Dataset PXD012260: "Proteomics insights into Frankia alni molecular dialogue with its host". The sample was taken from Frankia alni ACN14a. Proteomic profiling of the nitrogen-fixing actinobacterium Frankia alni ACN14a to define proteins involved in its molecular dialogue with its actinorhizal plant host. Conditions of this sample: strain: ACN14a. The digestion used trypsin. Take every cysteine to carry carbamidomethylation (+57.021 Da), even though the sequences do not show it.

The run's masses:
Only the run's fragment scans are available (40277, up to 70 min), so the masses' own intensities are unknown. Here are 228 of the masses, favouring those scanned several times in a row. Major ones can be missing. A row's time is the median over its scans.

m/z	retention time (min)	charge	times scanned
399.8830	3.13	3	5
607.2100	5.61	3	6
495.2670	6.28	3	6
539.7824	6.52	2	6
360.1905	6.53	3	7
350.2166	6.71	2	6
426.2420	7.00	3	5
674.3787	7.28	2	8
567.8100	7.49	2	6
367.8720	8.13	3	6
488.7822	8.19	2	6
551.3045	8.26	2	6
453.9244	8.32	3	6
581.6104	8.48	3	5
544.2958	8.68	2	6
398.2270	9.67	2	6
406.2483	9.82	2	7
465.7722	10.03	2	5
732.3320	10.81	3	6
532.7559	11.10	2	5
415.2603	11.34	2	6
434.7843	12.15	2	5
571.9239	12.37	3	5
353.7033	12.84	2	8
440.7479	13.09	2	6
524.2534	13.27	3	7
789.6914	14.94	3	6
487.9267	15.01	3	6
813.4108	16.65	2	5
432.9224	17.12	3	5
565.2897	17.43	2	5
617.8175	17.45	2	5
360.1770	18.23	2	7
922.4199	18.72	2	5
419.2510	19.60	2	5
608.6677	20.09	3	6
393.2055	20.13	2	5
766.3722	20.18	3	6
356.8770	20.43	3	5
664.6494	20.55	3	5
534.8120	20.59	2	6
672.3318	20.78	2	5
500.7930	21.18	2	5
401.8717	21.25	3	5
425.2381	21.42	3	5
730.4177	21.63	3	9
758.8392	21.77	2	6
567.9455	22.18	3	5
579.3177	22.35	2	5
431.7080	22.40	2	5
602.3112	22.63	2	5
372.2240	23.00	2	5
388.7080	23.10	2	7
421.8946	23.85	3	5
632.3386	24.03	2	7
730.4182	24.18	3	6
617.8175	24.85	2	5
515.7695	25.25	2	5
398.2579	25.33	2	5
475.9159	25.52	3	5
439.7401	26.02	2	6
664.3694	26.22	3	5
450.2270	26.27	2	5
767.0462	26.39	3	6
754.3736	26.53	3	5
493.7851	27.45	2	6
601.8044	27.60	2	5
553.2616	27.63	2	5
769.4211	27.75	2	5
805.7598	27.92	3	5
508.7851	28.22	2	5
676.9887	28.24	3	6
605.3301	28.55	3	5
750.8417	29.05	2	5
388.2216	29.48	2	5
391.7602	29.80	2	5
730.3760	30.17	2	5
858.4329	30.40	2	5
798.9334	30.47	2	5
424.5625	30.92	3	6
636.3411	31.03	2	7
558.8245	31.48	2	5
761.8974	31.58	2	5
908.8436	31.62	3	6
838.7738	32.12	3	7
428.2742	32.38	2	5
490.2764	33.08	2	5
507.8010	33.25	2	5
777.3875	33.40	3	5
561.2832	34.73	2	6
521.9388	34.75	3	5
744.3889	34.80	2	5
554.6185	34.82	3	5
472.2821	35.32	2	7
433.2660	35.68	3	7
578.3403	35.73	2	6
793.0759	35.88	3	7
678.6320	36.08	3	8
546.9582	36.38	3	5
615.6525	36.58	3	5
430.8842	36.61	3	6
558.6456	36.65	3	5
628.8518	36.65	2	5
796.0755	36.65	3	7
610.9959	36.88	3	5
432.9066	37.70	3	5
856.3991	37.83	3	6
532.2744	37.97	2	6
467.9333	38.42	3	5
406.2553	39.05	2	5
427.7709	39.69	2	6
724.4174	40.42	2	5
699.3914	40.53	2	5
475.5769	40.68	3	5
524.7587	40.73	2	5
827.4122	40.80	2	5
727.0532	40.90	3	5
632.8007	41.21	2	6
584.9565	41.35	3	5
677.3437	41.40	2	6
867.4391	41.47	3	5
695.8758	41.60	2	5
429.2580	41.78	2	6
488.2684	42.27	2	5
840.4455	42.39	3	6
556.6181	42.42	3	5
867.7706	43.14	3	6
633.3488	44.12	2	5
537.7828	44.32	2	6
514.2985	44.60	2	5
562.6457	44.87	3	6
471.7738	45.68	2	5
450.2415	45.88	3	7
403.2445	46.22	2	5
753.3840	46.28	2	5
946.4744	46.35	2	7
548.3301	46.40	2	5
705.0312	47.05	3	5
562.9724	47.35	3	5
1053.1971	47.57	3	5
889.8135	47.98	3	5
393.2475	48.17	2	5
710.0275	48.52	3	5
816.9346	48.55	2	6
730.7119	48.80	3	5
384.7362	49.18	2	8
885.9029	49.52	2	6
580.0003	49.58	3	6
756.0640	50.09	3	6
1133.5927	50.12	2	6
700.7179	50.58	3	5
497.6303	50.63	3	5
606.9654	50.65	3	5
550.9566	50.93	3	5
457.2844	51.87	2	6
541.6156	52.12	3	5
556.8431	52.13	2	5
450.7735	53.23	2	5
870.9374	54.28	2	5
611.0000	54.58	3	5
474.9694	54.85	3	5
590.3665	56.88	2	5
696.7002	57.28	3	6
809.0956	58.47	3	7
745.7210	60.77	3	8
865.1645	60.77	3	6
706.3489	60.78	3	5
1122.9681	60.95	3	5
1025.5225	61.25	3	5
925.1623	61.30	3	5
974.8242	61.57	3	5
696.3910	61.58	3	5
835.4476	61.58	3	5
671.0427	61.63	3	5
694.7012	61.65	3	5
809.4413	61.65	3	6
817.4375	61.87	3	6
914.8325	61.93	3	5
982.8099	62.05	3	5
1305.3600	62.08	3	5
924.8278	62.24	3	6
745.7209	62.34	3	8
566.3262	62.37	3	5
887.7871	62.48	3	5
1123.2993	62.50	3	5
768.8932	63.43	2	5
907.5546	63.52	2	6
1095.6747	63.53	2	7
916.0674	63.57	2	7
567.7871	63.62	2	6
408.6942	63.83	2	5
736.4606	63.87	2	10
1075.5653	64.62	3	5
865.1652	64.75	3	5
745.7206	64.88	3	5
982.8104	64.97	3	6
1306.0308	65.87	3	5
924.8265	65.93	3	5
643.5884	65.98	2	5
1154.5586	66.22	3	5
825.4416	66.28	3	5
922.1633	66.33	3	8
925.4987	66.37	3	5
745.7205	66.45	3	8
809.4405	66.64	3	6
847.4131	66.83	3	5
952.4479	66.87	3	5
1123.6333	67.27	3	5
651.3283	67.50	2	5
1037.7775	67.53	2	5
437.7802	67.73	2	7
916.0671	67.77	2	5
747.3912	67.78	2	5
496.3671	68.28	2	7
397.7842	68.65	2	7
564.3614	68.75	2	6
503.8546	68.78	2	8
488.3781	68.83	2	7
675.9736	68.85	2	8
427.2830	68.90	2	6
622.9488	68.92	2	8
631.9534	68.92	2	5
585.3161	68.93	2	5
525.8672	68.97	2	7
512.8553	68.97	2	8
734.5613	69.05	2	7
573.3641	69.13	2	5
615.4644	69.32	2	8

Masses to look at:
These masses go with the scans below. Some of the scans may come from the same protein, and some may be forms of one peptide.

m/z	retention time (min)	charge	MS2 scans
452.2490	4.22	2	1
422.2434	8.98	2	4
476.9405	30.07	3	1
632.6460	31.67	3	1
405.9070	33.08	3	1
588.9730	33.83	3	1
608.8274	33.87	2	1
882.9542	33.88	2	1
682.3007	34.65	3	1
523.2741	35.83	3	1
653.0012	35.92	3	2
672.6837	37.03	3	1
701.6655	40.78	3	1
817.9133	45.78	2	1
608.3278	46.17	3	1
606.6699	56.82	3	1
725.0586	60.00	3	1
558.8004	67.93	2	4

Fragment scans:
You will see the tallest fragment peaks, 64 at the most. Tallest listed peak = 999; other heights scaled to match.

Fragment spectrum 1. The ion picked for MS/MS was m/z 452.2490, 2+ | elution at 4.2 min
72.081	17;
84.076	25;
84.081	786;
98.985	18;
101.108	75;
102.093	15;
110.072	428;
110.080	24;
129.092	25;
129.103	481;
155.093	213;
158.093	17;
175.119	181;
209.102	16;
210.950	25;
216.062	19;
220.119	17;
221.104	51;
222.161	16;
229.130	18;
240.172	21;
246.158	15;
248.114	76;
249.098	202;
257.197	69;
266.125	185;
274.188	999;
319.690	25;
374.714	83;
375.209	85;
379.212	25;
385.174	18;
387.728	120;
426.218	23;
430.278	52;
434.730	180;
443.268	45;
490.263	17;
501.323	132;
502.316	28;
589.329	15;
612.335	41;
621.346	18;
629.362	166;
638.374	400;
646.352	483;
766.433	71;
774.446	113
Assignments: 175.119 is y1 +R, 246.158 is y2 +A, 430.278 is y4 +AL, 638.374 is y6 +HA, 319.690 is y6^2, 766.433 is y7 +Q, 266.125 is b2 +HQ, 158.093 is y1-NH3, 229.130 is y2-NH3, 621.346 is y6-NH3, 375.209 is y7-NH3^2, 248.114 is b2-H2O, 249.098 is b2-NH3, 385.174 is b3-H2O, 110.072 is imm. H
Match: HQHAALAR
Probability: 0.99
Competing matches: -
Protein: Oxidoreductase (FRAAL3349, Q0RKG5)
Probable second peptide in the scan: KKGVTDVR/2 at m/z 451.77, with 257.197 is b2, 274.188 is y2, 490.263 is y4, 589.329 is y5, 629.362 is b6, 646.352 is y6, 774.446 is y7

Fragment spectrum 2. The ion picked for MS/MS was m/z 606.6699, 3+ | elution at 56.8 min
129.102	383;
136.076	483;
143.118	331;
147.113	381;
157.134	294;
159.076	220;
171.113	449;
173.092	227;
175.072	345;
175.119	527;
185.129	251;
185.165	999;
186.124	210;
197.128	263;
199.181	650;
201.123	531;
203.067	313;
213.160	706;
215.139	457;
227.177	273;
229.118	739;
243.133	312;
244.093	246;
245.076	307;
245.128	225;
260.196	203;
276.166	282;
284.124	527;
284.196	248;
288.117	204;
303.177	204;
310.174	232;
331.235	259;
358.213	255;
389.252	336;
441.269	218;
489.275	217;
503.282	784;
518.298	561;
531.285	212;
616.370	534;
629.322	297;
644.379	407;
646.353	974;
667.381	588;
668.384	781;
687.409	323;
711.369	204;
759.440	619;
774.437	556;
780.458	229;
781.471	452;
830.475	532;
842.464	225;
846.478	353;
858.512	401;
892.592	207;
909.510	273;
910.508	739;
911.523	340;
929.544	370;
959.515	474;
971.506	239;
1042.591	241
Assignments: 147.113 is y1 +K, 260.196 is y2 +L, 331.235 is y3 +A, 503.282 is y5 +GD, 616.370 is y6 +L, 687.409 is y7 +A, 774.437 is y8 +S, 213.160 is b2 +LV, 441.269 is b4 +VE, 129.102 is y1-H2O, 185.165 is a2
Match: LVVELTADEASALGDALK picked at isotope +3
Probability: 0.99
Competing matches: -
Protein: DUF3117 domain-containing protein (FRAAL6096, Q0RCV4)

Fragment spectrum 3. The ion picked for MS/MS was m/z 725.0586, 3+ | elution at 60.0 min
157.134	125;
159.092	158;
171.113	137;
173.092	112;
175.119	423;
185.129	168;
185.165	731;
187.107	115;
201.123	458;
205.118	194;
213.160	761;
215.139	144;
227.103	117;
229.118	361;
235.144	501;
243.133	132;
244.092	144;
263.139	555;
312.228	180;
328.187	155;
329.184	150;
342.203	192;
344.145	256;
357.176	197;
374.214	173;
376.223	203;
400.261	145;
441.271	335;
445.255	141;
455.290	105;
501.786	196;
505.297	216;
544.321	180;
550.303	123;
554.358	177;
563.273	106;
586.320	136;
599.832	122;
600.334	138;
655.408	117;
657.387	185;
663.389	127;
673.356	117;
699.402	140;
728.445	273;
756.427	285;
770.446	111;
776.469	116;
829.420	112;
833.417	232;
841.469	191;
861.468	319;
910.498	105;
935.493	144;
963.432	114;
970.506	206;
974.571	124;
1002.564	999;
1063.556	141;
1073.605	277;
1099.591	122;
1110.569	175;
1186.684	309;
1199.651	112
Assignments: 205.118 is y2 +VS, 505.297 is y5 +KTA, 861.468 is y9, 213.160 is b2 +LV, 312.228 is b3 +V, 441.271 is b4 +E, 554.358 is b5 +L, 655.408 is b6 +T, 841.469 is b8 +AD, 970.506 is b9 +E, 187.107 is y2-H2O, 1110.569 is b11-H2O, 185.165 is a2, 244.092 is internal GDA, 328.187 is internal VVE, 329.184 is internal SALG, 342.203 is internal VEL, 357.176 is internal ALGD
Match: LVVELTADEASALGDALKTAVS
Probability: 0.99
Competing matches: -
Protein: DUF3117 domain-containing protein (FRAAL6096, Q0RCV4)
Probable second peptide in the scan: YVLAPEIFEVLR/2 at m/z 724.91, with 175.119 is y1, 263.139 is b2, 376.223 is b3, 673.356 is b6, 776.469 is y6, 1002.564 is y8, 1073.605 is y9, 1186.684 is y10

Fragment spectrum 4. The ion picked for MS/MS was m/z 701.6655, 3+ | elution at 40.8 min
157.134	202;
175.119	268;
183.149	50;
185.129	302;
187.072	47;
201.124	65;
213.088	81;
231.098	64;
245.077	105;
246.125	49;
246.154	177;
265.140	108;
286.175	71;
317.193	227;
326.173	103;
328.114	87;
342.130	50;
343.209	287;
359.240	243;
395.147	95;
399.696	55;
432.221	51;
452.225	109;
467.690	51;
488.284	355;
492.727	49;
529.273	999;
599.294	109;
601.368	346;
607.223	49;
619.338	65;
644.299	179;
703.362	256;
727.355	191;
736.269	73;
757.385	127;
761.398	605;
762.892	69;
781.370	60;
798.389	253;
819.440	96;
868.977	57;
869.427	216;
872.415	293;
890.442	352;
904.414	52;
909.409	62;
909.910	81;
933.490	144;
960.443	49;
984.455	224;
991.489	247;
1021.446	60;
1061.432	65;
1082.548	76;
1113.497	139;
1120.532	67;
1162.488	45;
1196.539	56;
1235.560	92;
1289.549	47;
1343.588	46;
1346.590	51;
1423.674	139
Assignments: 175.119 is y1 +R, 246.154 is y2 +A, 317.193 is y3 +A, 432.221 is y4 +D, 529.273 is y5 +P, 265.140 is y5^2, 644.299 is y6 +D, 757.385 is y7 +I, 872.415 is y8 +D, 1082.548 is y10 +PL, 1423.674 is y13 +PDE, 909.409 is y16^2 +PCH, 185.129 is b2 +LA, 286.175 is b3 +T, 1021.446 is b9, 157.134 is a2, 326.173 is internal PLD, 328.114 is internal DPD, 342.130 is internal PDE, 395.147 is internal PCH, 736.269 is internal PCHPDE, 909.910 is y16^2 13C
Match: LATPCHPDEPLDIDPDAAR
Probability: 0.99
Competing matches: -
Protein: Uncharacterized protein (FRAAL3575, Q0RJU2)
Probable second peptide in the scan: SGVAHFQAADETECLELAR/3 at m/z 702.00, with 359.240 is y3, 452.225 is b5, 488.284 is y4, 599.294 is b6, 601.368 is y5, 727.355 is b7, 761.398 is y6, 798.389 is b8, 869.427 is b9, 890.442 is y7, 984.455 is b10, 991.489 is y8, 1113.497 is b11, 1120.532 is y9, 1235.560 is y10, 1343.588 is b13

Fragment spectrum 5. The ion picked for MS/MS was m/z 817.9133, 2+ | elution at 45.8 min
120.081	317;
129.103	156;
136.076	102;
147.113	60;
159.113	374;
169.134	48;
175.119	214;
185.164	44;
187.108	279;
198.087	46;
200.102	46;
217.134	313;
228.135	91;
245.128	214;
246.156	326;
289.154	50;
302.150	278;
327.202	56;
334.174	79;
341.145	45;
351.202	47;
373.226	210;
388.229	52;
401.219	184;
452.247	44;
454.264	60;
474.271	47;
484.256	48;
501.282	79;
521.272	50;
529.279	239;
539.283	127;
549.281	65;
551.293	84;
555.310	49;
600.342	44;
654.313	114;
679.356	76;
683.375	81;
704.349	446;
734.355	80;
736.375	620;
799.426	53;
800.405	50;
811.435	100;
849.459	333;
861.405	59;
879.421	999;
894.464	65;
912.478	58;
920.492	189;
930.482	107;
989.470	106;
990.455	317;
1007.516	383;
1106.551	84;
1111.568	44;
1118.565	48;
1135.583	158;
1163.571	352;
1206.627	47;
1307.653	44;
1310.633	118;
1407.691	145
Assignments: 147.113 is y1 +K, 351.202 is y3 +GF, 452.247 is y4 +T, 539.283 is y5 +S, 654.313 is y6 +D, 879.421 is y8 +PQ, 1106.551 is y10 +VQ, 1163.571 is y11 +G, 1310.633 is y12 +F, 1407.691 is y13 +P, 704.349 is y13^2, 228.135 is b3 +AGV, 529.279 is b6 +PFG, 129.103 is y1-H2O, 334.174 is y3-NH3, 521.272 is y5-H2O, 861.405 is y8-H2O, 989.470 is y9-H2O, 990.455 is y9-NH3, 501.282 is a6, 302.150 is internal PFG, 341.145 is internal PQD, 401.219 is internal GVPF, 120.081 is imm. F
Match: AGVPFGVQPQDSTGFK
Probability: 0.99
Competing matches: -
Protein: Acyl-CoA dehydrogenase (FRAAL3464, Q0RK51)
Probable second peptide in the scan: SVFPTKLDGAQTAQSAIGQYNVR/3 at m/z 817.76, with 175.119 is y1, 187.108 is b2, 388.229 is y3, 551.293 is y4, 679.356 is y5, 736.375 is y6, 849.459 is y7, 920.492 is y8, 1135.583 is y10, 1206.627 is y11

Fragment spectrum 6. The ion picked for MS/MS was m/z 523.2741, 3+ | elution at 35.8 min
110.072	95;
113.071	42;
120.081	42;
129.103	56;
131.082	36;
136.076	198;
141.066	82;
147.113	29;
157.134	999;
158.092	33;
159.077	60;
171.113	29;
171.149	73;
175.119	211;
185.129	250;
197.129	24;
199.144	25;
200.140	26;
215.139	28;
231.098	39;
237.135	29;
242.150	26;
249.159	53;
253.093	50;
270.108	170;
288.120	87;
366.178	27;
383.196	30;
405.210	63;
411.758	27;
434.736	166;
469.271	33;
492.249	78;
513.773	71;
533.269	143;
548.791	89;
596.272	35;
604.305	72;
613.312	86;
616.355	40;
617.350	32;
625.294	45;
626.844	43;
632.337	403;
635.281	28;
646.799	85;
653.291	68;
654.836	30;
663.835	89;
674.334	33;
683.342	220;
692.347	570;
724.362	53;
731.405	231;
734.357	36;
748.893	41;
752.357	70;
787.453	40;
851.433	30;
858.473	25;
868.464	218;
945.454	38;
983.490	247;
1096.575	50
Assignments: 175.119 is y1 +R, 405.210 is y3 +TE, 533.269 is y4 +Q, 632.337 is y5 +V, 731.405 is y6 +V, 868.464 is y7 +H, 434.736 is y7^2, 983.490 is y8 +D, 492.249 is y8^2, 1096.575 is y9 +I, 548.791 is y9^2, 613.312 is y10^2 +E, 663.835 is y11^2 +T, 692.347 is y12^2 +G, 748.893 is y13^2 +L, 185.129 is b2 +AL, 242.150 is b3 +G, 158.092 is y1-NH3, 851.433 is y7-NH3, 604.305 is y10-H2O^2, 654.836 is y11-H2O^2, 683.342 is y12-H2O^2, 157.134 is a2, 131.082 is internal GT-CO, 141.066 is internal GT-H2O, 159.077 is internal GT, 171.113 is internal LG, 171.149 is internal VV-CO, 199.144 is internal VV, 231.098 is internal TE, 237.135 is internal HV, 253.093 is internal DH, 270.108 is internal GTE-H2O, 288.120 is internal GTE, 366.178 is internal IDH, 110.072 is imm. H
Match: ALGTEIDHVVQTER
Probability: 0.99
Competing matches: -
Protein: VWFA domain-containing protein (FRAAL0748, Q0RSN9)

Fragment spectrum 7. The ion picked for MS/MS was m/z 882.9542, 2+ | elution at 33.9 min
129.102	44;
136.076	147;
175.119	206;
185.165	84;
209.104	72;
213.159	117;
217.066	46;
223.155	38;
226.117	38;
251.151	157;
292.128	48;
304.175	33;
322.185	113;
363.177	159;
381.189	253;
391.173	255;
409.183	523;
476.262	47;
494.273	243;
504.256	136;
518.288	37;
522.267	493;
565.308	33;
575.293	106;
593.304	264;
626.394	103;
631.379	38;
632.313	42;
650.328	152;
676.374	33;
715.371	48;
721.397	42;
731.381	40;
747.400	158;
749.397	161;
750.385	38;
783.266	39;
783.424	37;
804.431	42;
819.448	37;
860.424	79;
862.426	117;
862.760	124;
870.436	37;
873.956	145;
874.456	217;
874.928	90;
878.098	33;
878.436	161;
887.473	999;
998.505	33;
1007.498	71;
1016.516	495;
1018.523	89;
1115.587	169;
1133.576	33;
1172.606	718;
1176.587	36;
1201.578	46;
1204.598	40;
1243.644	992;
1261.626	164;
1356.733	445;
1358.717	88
Assignments: 175.119 is y1 +R, 676.374 is y6, 887.473 is y9 +PGG, 1016.516 is y10 +E, 1115.587 is y11 +V, 1172.606 is y12 +G, 1243.644 is y13 +A, 1356.733 is y14 +L, 747.400 is y15^2 +H, 409.183 is b4, 522.267 is b5 +L, 593.304 is b6 +A, 650.328 is b7 +G, 749.397 is b8 +V, 878.436 is b9 +E, 998.505 is y10-H2O, 391.173 is b4-H2O, 504.256 is b5-H2O, 575.293 is b6-H2O, 632.313 is b7-H2O, 731.381 is b8-H2O, 860.424 is b9-H2O, 381.189 is a4, 494.273 is a5, 565.308 is a6, 721.397 is a8, 873.956 is prec-H2O^2, 209.104 is internal AH, 223.155 is internal HL-CO, 226.117 is internal GPA, 251.151 is internal HL, 322.185 is internal AHL, 136.076 is imm. Y, 874.456 is prec-H2O^2 13C
Match: EAAHLAGVEPGGPAAVYR
Probability: 0.99
Competing matches: -
Protein: Uncharacterized protein (FRAAL3575, Q0RJU2)

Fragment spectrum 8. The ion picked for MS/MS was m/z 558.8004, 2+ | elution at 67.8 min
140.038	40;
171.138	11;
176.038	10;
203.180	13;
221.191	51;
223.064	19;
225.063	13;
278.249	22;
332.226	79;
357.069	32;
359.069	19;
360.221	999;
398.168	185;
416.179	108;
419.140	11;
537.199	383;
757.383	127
Assignments: nothing assigned
Match: unassigned

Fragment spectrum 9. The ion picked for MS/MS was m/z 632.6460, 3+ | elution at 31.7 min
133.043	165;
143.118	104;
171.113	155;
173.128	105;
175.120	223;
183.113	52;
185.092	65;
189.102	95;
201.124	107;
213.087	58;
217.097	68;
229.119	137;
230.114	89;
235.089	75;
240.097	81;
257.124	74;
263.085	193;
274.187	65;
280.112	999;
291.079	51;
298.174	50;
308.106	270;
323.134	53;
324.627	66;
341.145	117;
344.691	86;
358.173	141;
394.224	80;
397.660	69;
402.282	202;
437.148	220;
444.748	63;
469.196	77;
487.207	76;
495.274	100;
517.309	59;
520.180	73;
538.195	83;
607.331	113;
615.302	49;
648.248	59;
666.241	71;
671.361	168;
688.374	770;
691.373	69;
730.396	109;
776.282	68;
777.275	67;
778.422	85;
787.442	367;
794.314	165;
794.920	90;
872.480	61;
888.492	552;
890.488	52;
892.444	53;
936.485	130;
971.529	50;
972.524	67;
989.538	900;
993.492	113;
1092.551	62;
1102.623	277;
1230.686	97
Assignments: 175.120 is y1 +R, 274.187 is y2 +V, 402.282 is y3 +K, 517.309 is y4 +D, 688.374 is y6 +GN, 344.691 is y6^2, 787.442 is y7 +V, 394.224 is y7^2, 888.492 is y8 +T, 444.748 is y8^2, 989.538 is y9 +T, 495.274 is y9^2, 1102.623 is y10 +I, 1230.686 is y11 +Q, 730.396 is y13^2 +TQ, 794.920 is y14^2 +E, 308.106 is b2 +CF, 437.148 is b3 +E, 538.195 is b4 +T, 794.314 is b6 +QQ, 971.529 is y9-H2O, 607.331 is y11-NH3^2, 671.361 is y12-NH3^2, 520.180 is b4-H2O, 648.248 is b5-H2O, 133.043 is a1, 280.112 is a2, 173.128 is internal TV-CO, 183.113 is internal TV-H2O, 201.124 is internal TV, 230.114 is internal TQ, 257.124 is internal QQ, 358.173 is internal TQQ
Match: CFETQQITTVGNDKVR
Probability: 0.99
Competing matches: -
Protein: VWFA domain-containing protein (FRAAL0748, Q0RSN9)

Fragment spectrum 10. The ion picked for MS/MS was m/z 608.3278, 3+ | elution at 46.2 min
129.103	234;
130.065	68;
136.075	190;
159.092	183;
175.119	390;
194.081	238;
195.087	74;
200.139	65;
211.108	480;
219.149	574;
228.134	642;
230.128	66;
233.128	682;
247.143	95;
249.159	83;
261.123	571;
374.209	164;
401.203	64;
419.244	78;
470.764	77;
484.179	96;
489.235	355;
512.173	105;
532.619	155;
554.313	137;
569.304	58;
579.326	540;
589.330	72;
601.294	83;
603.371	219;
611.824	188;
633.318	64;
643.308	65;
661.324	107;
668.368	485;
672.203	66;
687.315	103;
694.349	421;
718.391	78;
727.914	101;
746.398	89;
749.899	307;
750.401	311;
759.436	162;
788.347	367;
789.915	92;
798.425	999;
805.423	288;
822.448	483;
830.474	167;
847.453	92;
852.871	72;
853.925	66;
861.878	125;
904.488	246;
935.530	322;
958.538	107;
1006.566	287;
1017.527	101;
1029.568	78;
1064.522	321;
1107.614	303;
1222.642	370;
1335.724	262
Assignments: 175.119 is y1 +R, 579.326 is y5, 694.349 is y6 +D, 822.448 is y7 +K, 935.530 is y8 +L, 1006.566 is y9 +A, 1107.614 is y10 +T, 554.313 is y10^2, 1222.642 is y11 +D, 611.824 is y11^2, 1335.724 is y12 +L, 668.368 is y12^2, 749.899 is y13^2 +Y, 798.425 is y14^2 +P, 532.619 is y14^3, 228.134 is b2 +VQ, 805.423 is y7-NH3, 789.915 is y14-NH3^2, 211.108 is b2-NH3, 200.139 is a2, 233.128 is internal PY-CO, 261.123 is internal PY, 374.209 is internal PYL, 401.203 is internal LDTA, 489.235 is internal PYLD, 661.324 is internal PYLDTA, 136.075 is imm. Y, 750.401 is y13^2 13C
Match: VQPYLDTALKDGAYIR
Probability: 0.99
Competing matches: -
Protein: VWFA domain-containing protein (FRAAL0748, Q0RSN9)

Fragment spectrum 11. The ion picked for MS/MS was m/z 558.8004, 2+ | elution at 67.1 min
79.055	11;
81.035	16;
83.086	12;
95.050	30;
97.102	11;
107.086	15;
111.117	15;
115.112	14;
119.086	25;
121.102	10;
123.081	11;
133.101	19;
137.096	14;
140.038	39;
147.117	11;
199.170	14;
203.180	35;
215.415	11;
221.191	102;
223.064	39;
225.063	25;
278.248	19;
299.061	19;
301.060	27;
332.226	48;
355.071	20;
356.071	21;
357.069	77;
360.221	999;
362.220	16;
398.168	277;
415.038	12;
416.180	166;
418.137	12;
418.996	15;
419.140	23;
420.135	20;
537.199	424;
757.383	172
Assignments: nothing assigned
Match: no peptide assigned

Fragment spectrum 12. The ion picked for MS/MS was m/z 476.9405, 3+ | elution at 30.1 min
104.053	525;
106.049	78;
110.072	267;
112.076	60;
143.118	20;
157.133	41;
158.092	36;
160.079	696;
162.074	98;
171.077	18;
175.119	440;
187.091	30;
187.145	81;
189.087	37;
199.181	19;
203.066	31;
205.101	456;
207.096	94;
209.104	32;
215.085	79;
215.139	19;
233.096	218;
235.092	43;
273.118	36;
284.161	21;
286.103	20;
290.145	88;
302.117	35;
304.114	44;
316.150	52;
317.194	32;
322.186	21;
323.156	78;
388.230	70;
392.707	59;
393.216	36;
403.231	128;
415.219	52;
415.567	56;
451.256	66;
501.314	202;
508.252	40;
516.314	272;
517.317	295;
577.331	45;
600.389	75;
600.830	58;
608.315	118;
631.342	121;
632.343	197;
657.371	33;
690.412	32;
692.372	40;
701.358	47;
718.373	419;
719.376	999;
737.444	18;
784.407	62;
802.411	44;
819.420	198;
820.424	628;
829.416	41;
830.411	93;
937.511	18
Assignments: 175.119 is y1 +R, 317.194 is y3 +AA, 388.230 is y4 +A, 501.314 is y5 +L, 600.389 is y6 +V, 737.444 is y7 +H, 415.567 is y12^3, 322.186 is b3 +ALH, 692.372 is b7, 415.219 is b8^2 +H, 158.092 is y1-NH3, 157.133 is a2, 110.072 is imm. H
Match: ALHAVAEHVLAAAR
Probability: 0.99
Competing matches: -
Protein: Uncharacterized protein (FRAAL3575, Q0RJU2)
Probable second peptide in the scan: MTSDLIDR/2 at m/z 475.73, with 233.096 is b2, 290.145 is y2, 403.231 is y3, 516.314 is y4, 631.342 is y5, 718.373 is y6, 819.420 is y7

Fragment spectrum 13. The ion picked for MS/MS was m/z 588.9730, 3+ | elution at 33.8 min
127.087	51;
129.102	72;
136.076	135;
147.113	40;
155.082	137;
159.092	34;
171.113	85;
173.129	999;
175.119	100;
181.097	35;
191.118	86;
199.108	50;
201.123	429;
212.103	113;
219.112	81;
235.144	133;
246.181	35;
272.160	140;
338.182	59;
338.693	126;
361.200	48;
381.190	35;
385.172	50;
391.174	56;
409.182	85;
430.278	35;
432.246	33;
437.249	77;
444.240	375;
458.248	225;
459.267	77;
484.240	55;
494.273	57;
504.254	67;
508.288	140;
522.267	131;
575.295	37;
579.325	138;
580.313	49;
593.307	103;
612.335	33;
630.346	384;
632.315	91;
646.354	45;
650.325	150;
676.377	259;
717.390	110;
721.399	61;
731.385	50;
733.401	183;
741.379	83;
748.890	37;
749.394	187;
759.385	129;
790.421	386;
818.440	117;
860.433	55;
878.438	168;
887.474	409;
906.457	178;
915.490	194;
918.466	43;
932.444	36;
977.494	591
Same neutral mass as scan 7, at another charge and at about the same time. The peaks in common include scan 7's b5, b6, b7, b8, b9, y1, y6 and y9.
Assignments: 175.119 is y1 +R, 338.182 is y2 +Y, 437.249 is y3 +V, 508.288 is y4 +A, 579.325 is y5 +A, 676.377 is y6 +P, 338.693 is y6^2, 733.401 is y7 +G, 790.421 is y8 +G, 887.474 is y9 +P, 444.240 is y9^2, 818.440 is y17^2, 409.182 is b4, 522.267 is b5 +L, 593.307 is b6 +A, 650.325 is b7 +G, 749.394 is b8 +V, 878.438 is b9 +E, 391.174 is b4-H2O, 504.254 is b5-H2O, 575.295 is b6-H2O, 632.315 is b7-H2O, 731.385 is b8-H2O, 860.433 is b9-H2O, 381.190 is a4, 494.273 is a5, 721.399 is a8, 127.087 is internal PG-CO, 155.082 is internal PG, 171.113 is internal AV, 212.103 is internal PGG, 136.076 is imm. Y
Match: EAAHLAGVEPGGPAAVYR
Probability: 0.99
Competing matches: -
Protein: Uncharacterized protein (FRAAL3575, Q0RJU2)
Probable second peptide in the scan: TVAFEPTGEVK/2 at m/z 589.31, with 147.113 is y1, 201.123 is b2, 246.181 is y2, 272.160 is b3, 432.246 is y4, 630.346 is y6, 759.385 is y7, 906.457 is y8, 977.494 is y9

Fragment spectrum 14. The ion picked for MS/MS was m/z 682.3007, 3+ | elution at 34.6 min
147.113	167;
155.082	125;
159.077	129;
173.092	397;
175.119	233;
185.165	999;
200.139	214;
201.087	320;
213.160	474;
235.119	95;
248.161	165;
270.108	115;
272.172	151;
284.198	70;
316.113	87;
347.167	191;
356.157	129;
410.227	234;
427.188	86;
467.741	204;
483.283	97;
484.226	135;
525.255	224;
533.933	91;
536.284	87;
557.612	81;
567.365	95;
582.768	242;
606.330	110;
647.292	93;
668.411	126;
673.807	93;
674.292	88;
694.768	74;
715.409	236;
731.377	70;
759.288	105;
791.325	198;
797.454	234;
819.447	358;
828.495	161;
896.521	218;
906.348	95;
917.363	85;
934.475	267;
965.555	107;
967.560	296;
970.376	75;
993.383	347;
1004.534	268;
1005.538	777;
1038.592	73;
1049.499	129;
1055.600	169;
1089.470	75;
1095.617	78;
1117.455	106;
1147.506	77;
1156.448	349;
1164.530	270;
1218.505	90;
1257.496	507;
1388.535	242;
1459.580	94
Assignments: 175.119 is y1 +R, 347.167 is y3 +GD, 484.226 is y4 +H, 791.325 is y6 +CF, 906.348 is y7 +D, 993.383 is y8 +S, 1156.448 is y9 +Y, 1257.496 is y10 +T, 1388.535 is y11 +M, 694.768 is y11^2, 1459.580 is y12 +A, 213.160 is b2 +LV, 284.198 is b3 +A, 185.165 is a2
Match: LVASGGTAMTYSDCFHGDR
Probability: 0.99
Competing matches: -
Protein: VWFA domain-containing protein (FRAAL0748, Q0RSN9)

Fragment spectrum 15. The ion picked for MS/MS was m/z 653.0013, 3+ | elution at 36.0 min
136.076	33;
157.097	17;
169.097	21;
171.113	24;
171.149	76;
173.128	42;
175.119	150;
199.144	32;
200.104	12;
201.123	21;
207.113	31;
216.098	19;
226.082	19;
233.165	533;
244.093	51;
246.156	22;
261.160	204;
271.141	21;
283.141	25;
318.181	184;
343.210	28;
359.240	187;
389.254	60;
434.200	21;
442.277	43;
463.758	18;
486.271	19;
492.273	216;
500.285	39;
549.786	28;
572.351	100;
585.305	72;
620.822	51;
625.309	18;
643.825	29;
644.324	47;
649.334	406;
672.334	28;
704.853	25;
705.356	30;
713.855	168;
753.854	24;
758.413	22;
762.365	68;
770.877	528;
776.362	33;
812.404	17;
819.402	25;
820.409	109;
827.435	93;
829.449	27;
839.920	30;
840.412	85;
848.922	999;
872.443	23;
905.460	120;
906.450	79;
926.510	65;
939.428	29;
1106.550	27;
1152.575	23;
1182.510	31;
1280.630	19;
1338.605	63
Assignments: 175.119 is y1 +R, 246.156 is y2 +A, 359.240 is y3 +L, 827.435 is y7, 492.273 is y8^2 +R, 549.786 is y9^2 +D, 585.305 is y10^2 +A, 620.822 is y11^2 +A, 649.334 is y12^2 +G, 713.855 is y13^2 +E, 770.877 is y14^2 +N, 820.409 is y15^2 +V, 848.922 is y16^2 +G, 905.460 is y17^2 +L, 261.160 is b2 +FL, 318.181 is b3 +G, 1152.575 is y10-NH3, 1280.630 is y12-NH3, 704.853 is y13-H2O^2, 762.365 is y14-NH3^2, 839.920 is y16-H2O^2, 840.412 is y16-NH3^2, 233.165 is a2, 157.097 is internal GV, 171.113 is internal LG, 200.104 is internal GAA, 216.098 is internal NE-CO, 226.082 is internal NE-H2O, 244.093 is internal NE, 271.141 is internal GVN, 705.356 is y13-H2O^2 13C
Match: FLGVNEGAADRPQQDLAR
Probability: 0.99
Competing matches: -
Protein: VWFA domain-containing protein (FRAAL0748, Q0RSN9)

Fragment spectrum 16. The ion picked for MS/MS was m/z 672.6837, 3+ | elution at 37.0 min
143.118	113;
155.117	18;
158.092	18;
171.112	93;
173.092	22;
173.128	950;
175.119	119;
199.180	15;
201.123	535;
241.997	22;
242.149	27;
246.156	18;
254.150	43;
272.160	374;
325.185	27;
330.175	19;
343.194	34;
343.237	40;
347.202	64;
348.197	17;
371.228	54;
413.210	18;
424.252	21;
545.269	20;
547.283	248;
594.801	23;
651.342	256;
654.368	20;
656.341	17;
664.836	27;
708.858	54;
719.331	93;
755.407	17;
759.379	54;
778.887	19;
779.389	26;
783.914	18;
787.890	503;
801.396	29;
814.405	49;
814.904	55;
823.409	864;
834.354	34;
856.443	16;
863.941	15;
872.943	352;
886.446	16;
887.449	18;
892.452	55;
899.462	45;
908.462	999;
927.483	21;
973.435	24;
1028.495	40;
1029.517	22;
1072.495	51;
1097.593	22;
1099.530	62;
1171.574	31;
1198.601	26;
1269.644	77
Assignments: 175.119 is y1 +R, 246.156 is y2 +A, 347.202 is y3 +T, 547.283 is y5 +AE, 719.331 is y7 +GD, 834.354 is y8 +D, 545.269 is y10^2 +VR, 594.801 is y11^2 +V, 651.342 is y12^2 +L, 708.858 is y13^2 +D, 759.379 is y14^2 +T, 787.890 is y15^2 +G, 823.409 is y16^2 +A, 872.943 is y17^2 +V, 908.462 is y18^2 +A, 201.123 is b2 +TV, 272.160 is b3 +A, 371.228 is b4 +V, 158.092 is y1-NH3, 330.175 is y3-NH3, 973.435 is y9-NH3, 1072.495 is y10-NH3, 1171.574 is y11-NH3, 778.887 is y15-H2O^2, 814.405 is y16-H2O^2, 814.904 is y16-NH3^2, 863.941 is y17-H2O^2, 899.462 is y18-H2O^2, 254.150 is b3-H2O, 424.252 is b5-H2O, 173.128 is a2, 143.118 is internal VA-CO, 171.112 is internal VA, 173.092 is internal TA, 242.149 is internal AVA, 779.389 is y15-H2O^2 13C
Match: TVAVAGTDLVVRDGDAETAR
Probability: 0.99
Competing matches: -
Protein: Uncharacterized protein (FRAAL3575, Q0RJU2)

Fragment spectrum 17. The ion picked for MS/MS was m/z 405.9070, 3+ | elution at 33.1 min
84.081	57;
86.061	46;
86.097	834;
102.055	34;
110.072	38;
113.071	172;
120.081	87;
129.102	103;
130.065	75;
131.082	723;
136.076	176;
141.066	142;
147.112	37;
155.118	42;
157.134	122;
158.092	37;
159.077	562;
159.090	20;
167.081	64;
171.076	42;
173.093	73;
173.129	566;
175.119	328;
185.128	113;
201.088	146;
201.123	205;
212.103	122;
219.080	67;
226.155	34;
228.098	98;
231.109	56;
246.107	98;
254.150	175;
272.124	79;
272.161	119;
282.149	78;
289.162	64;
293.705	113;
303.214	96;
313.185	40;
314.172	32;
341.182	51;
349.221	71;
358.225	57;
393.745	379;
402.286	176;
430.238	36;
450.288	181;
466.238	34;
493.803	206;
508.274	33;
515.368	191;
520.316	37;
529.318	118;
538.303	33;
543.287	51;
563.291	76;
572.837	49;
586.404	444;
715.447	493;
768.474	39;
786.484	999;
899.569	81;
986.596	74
Assignments: 175.119 is y1 +R, 303.214 is y2 +K, 402.286 is y3 +V, 515.368 is y4 +L, 586.404 is y5 +A, 293.705 is y5^2, 715.447 is y6 +E, 358.225 is y6^2, 786.484 is y7 +A, 393.745 is y7^2, 899.569 is y8 +I, 450.288 is y8^2, 986.596 is y9 +S, 493.803 is y9^2, 529.318 is y10^2 +A, 572.837 is y11^2 +S, 159.077 is b2 +AS, 158.092 is y1-NH3, 349.221 is y6-H2O^2, 768.474 is y7-H2O, 520.316 is y10-H2O^2, 141.066 is b2-H2O, 212.103 is b3-H2O, 131.082 is a2, 157.134 is internal IA-CO, 173.093 is internal AE-CO, 173.129 is internal SI-CO, 185.128 is internal IA, 201.088 is internal AE, 201.123 is internal SI, 228.098 is internal SAS-H2O, 246.107 is internal SAS, 254.150 is internal ASI-H2O, 272.124 is internal AEA, 272.161 is internal ASI, 314.172 is internal IAE, 84.081 is imm. K-NH3, 86.097 is imm. L/I, 102.055 is imm. E
Match: ASASIAEALVKR
Probability: 0.99
Competing matches: -
Protein: VWFA domain-containing protein (FRAAL0748, Q0RSN9)

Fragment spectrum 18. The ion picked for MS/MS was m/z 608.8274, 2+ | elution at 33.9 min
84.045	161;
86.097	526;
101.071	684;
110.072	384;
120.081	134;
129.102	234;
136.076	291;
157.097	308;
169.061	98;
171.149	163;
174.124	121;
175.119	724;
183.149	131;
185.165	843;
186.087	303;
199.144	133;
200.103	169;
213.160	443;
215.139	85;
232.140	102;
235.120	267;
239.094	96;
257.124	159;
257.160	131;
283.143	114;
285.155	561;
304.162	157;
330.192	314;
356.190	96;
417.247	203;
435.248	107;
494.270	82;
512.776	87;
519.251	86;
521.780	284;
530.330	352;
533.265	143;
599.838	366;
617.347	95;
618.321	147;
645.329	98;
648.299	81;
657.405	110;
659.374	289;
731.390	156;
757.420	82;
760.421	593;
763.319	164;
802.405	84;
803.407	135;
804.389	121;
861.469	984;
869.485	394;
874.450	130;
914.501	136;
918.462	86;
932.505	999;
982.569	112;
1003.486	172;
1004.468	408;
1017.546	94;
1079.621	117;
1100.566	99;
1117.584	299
Assignments: 175.119 is y1 +R, 304.162 is y2 +E, 417.247 is y3 +L, 530.330 is y4 +L, 659.374 is y5 +E, 330.192 is y5^2, 760.421 is y6 +T, 861.469 is y7 +T, 932.505 is y8 +A, 1117.584 is y10 +GQ, 157.097 is b2 +VG, 285.155 is b3 +Q, 356.190 is b4 +A, 914.501 is y8-H2O, 521.780 is y9-H2O^2, 1100.566 is y10-NH3, 129.102 is a2, 257.160 is a3, 186.087 is internal GQ, 200.103 is internal QA, 257.124 is internal GQA, 84.045 is imm. E-H2O, 86.097 is imm. L/I, 101.071 is imm. Q
Match: VGQATTELLER
Probability: 0.99
Competing matches: -
Protein: Oxidoreductase (FRAAL3349, Q0RKG5)
Probable second peptide in the scan: HPLPDVAALQR/2 at m/z 608.84, with 235.120 is b2, 657.405 is y6, 869.485 is y8, 982.569 is y9, 1079.621 is y10

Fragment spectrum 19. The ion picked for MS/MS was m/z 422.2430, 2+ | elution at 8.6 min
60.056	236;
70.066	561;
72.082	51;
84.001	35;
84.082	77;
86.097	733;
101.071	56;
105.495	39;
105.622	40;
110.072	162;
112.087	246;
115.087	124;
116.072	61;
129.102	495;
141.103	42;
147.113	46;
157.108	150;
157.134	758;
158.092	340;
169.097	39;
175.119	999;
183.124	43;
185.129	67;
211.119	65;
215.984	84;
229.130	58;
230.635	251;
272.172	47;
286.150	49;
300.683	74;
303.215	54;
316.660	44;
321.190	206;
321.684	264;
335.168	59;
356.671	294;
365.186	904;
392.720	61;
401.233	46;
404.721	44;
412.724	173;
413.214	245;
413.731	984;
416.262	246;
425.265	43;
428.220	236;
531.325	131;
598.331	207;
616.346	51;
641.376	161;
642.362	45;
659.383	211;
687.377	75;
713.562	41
Assignments: 175.119 is y1 +R, 416.262 is y4 +LGA, 616.346 is y6 +AE, 687.377 is y7 +A, 428.220 is b4, 598.331 is b6 +LG, 157.108 is y1-H2O, 158.092 is y1-NH3, 229.130 is y2-NH3, 286.150 is y3-NH3, 211.119 is b2-NH3, 413.731 is prec-NH3^2, 86.097 is imm. L/I, 112.087 is imm. R-NH3
Match: RAAELGAR
Probability: 0.85
Competing matches: -
Protein: Sulfate adenylyltransferase subunit 2 (cysD, Q0RNX9)

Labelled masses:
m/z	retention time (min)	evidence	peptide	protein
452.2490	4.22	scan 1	HQHAALAR	Oxidoreductase (Q0RKG5)
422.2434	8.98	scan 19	RAAELGAR	cysD
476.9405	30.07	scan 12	ALHAVAEHVLAAAR	Uncharacterized protein (Q0RJU2)
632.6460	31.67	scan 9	CFETQQITTVGNDKVR	VWFA domain-containing protein (Q0RSN9)
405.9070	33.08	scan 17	ASASIAEALVKR	VWFA domain-containing protein (Q0RSN9)
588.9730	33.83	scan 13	EAAHLAGVEPGGPAAVYR	Uncharacterized protein (Q0RJU2)
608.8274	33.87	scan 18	VGQATTELLER	Oxidoreductase (Q0RKG5)
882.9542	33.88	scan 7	EAAHLAGVEPGGPAAVYR	Uncharacterized protein (Q0RJU2)
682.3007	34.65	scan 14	LVASGGTAMTYSDCFHGDR	VWFA domain-containing protein (Q0RSN9)
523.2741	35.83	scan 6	ALGTEIDHVVQTER	VWFA domain-containing protein (Q0RSN9)
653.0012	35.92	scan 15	FLGVNEGAADRPQQDLAR	VWFA domain-containing protein (Q0RSN9)
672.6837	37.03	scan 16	TVAVAGTDLVVRDGDAETAR	Uncharacterized protein (Q0RJU2)
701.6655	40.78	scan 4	LATPCHPDEPLDIDPDAAR	Uncharacterized protein (Q0RJU2)
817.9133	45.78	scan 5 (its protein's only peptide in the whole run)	AGVPFGVQPQDSTGFK	Acyl-CoA dehydrogenase (Q0RK51) (rests on one peptide)
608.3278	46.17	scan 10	VQPYLDTALKDGAYIR	VWFA domain-containing protein (Q0RSN9)
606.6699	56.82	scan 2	LVVELTADEASALGDALK picked at isotope +3	DUF3117 domain-containing protein (Q0RCV4)
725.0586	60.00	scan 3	LVVELTADEASALGDALKTAVS	DUF3117 domain-containing protein (Q0RCV4)
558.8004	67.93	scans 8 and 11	no label	-

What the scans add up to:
- Scans 1 and 18: 2 peptides of Oxidoreductase (FRAAL3349, Q0RKG5). These scans cover residues 12-22 and 79-86 of its 240 residues.
- Scans 2 and 3: 2 peptides of DUF3117 domain-containing protein (FRAAL6096, Q0RCV4). These scans cover residues 20-41 of its 41 residues.
- Scans 4, 7, 12, 13 and 16: 4 peptides of Uncharacterized protein (FRAAL3575, Q0RJU2). These scans cover residues 64-77, 104-123 and 131-167 of its 275 residues.
- Scans 6, 9, 10, 14, 15 and 17: 6 peptides of VWFA domain-containing protein (FRAAL0748, Q0RSN9). These scans cover residues 63-97, 119-132 and 189-234 of its 249 residues.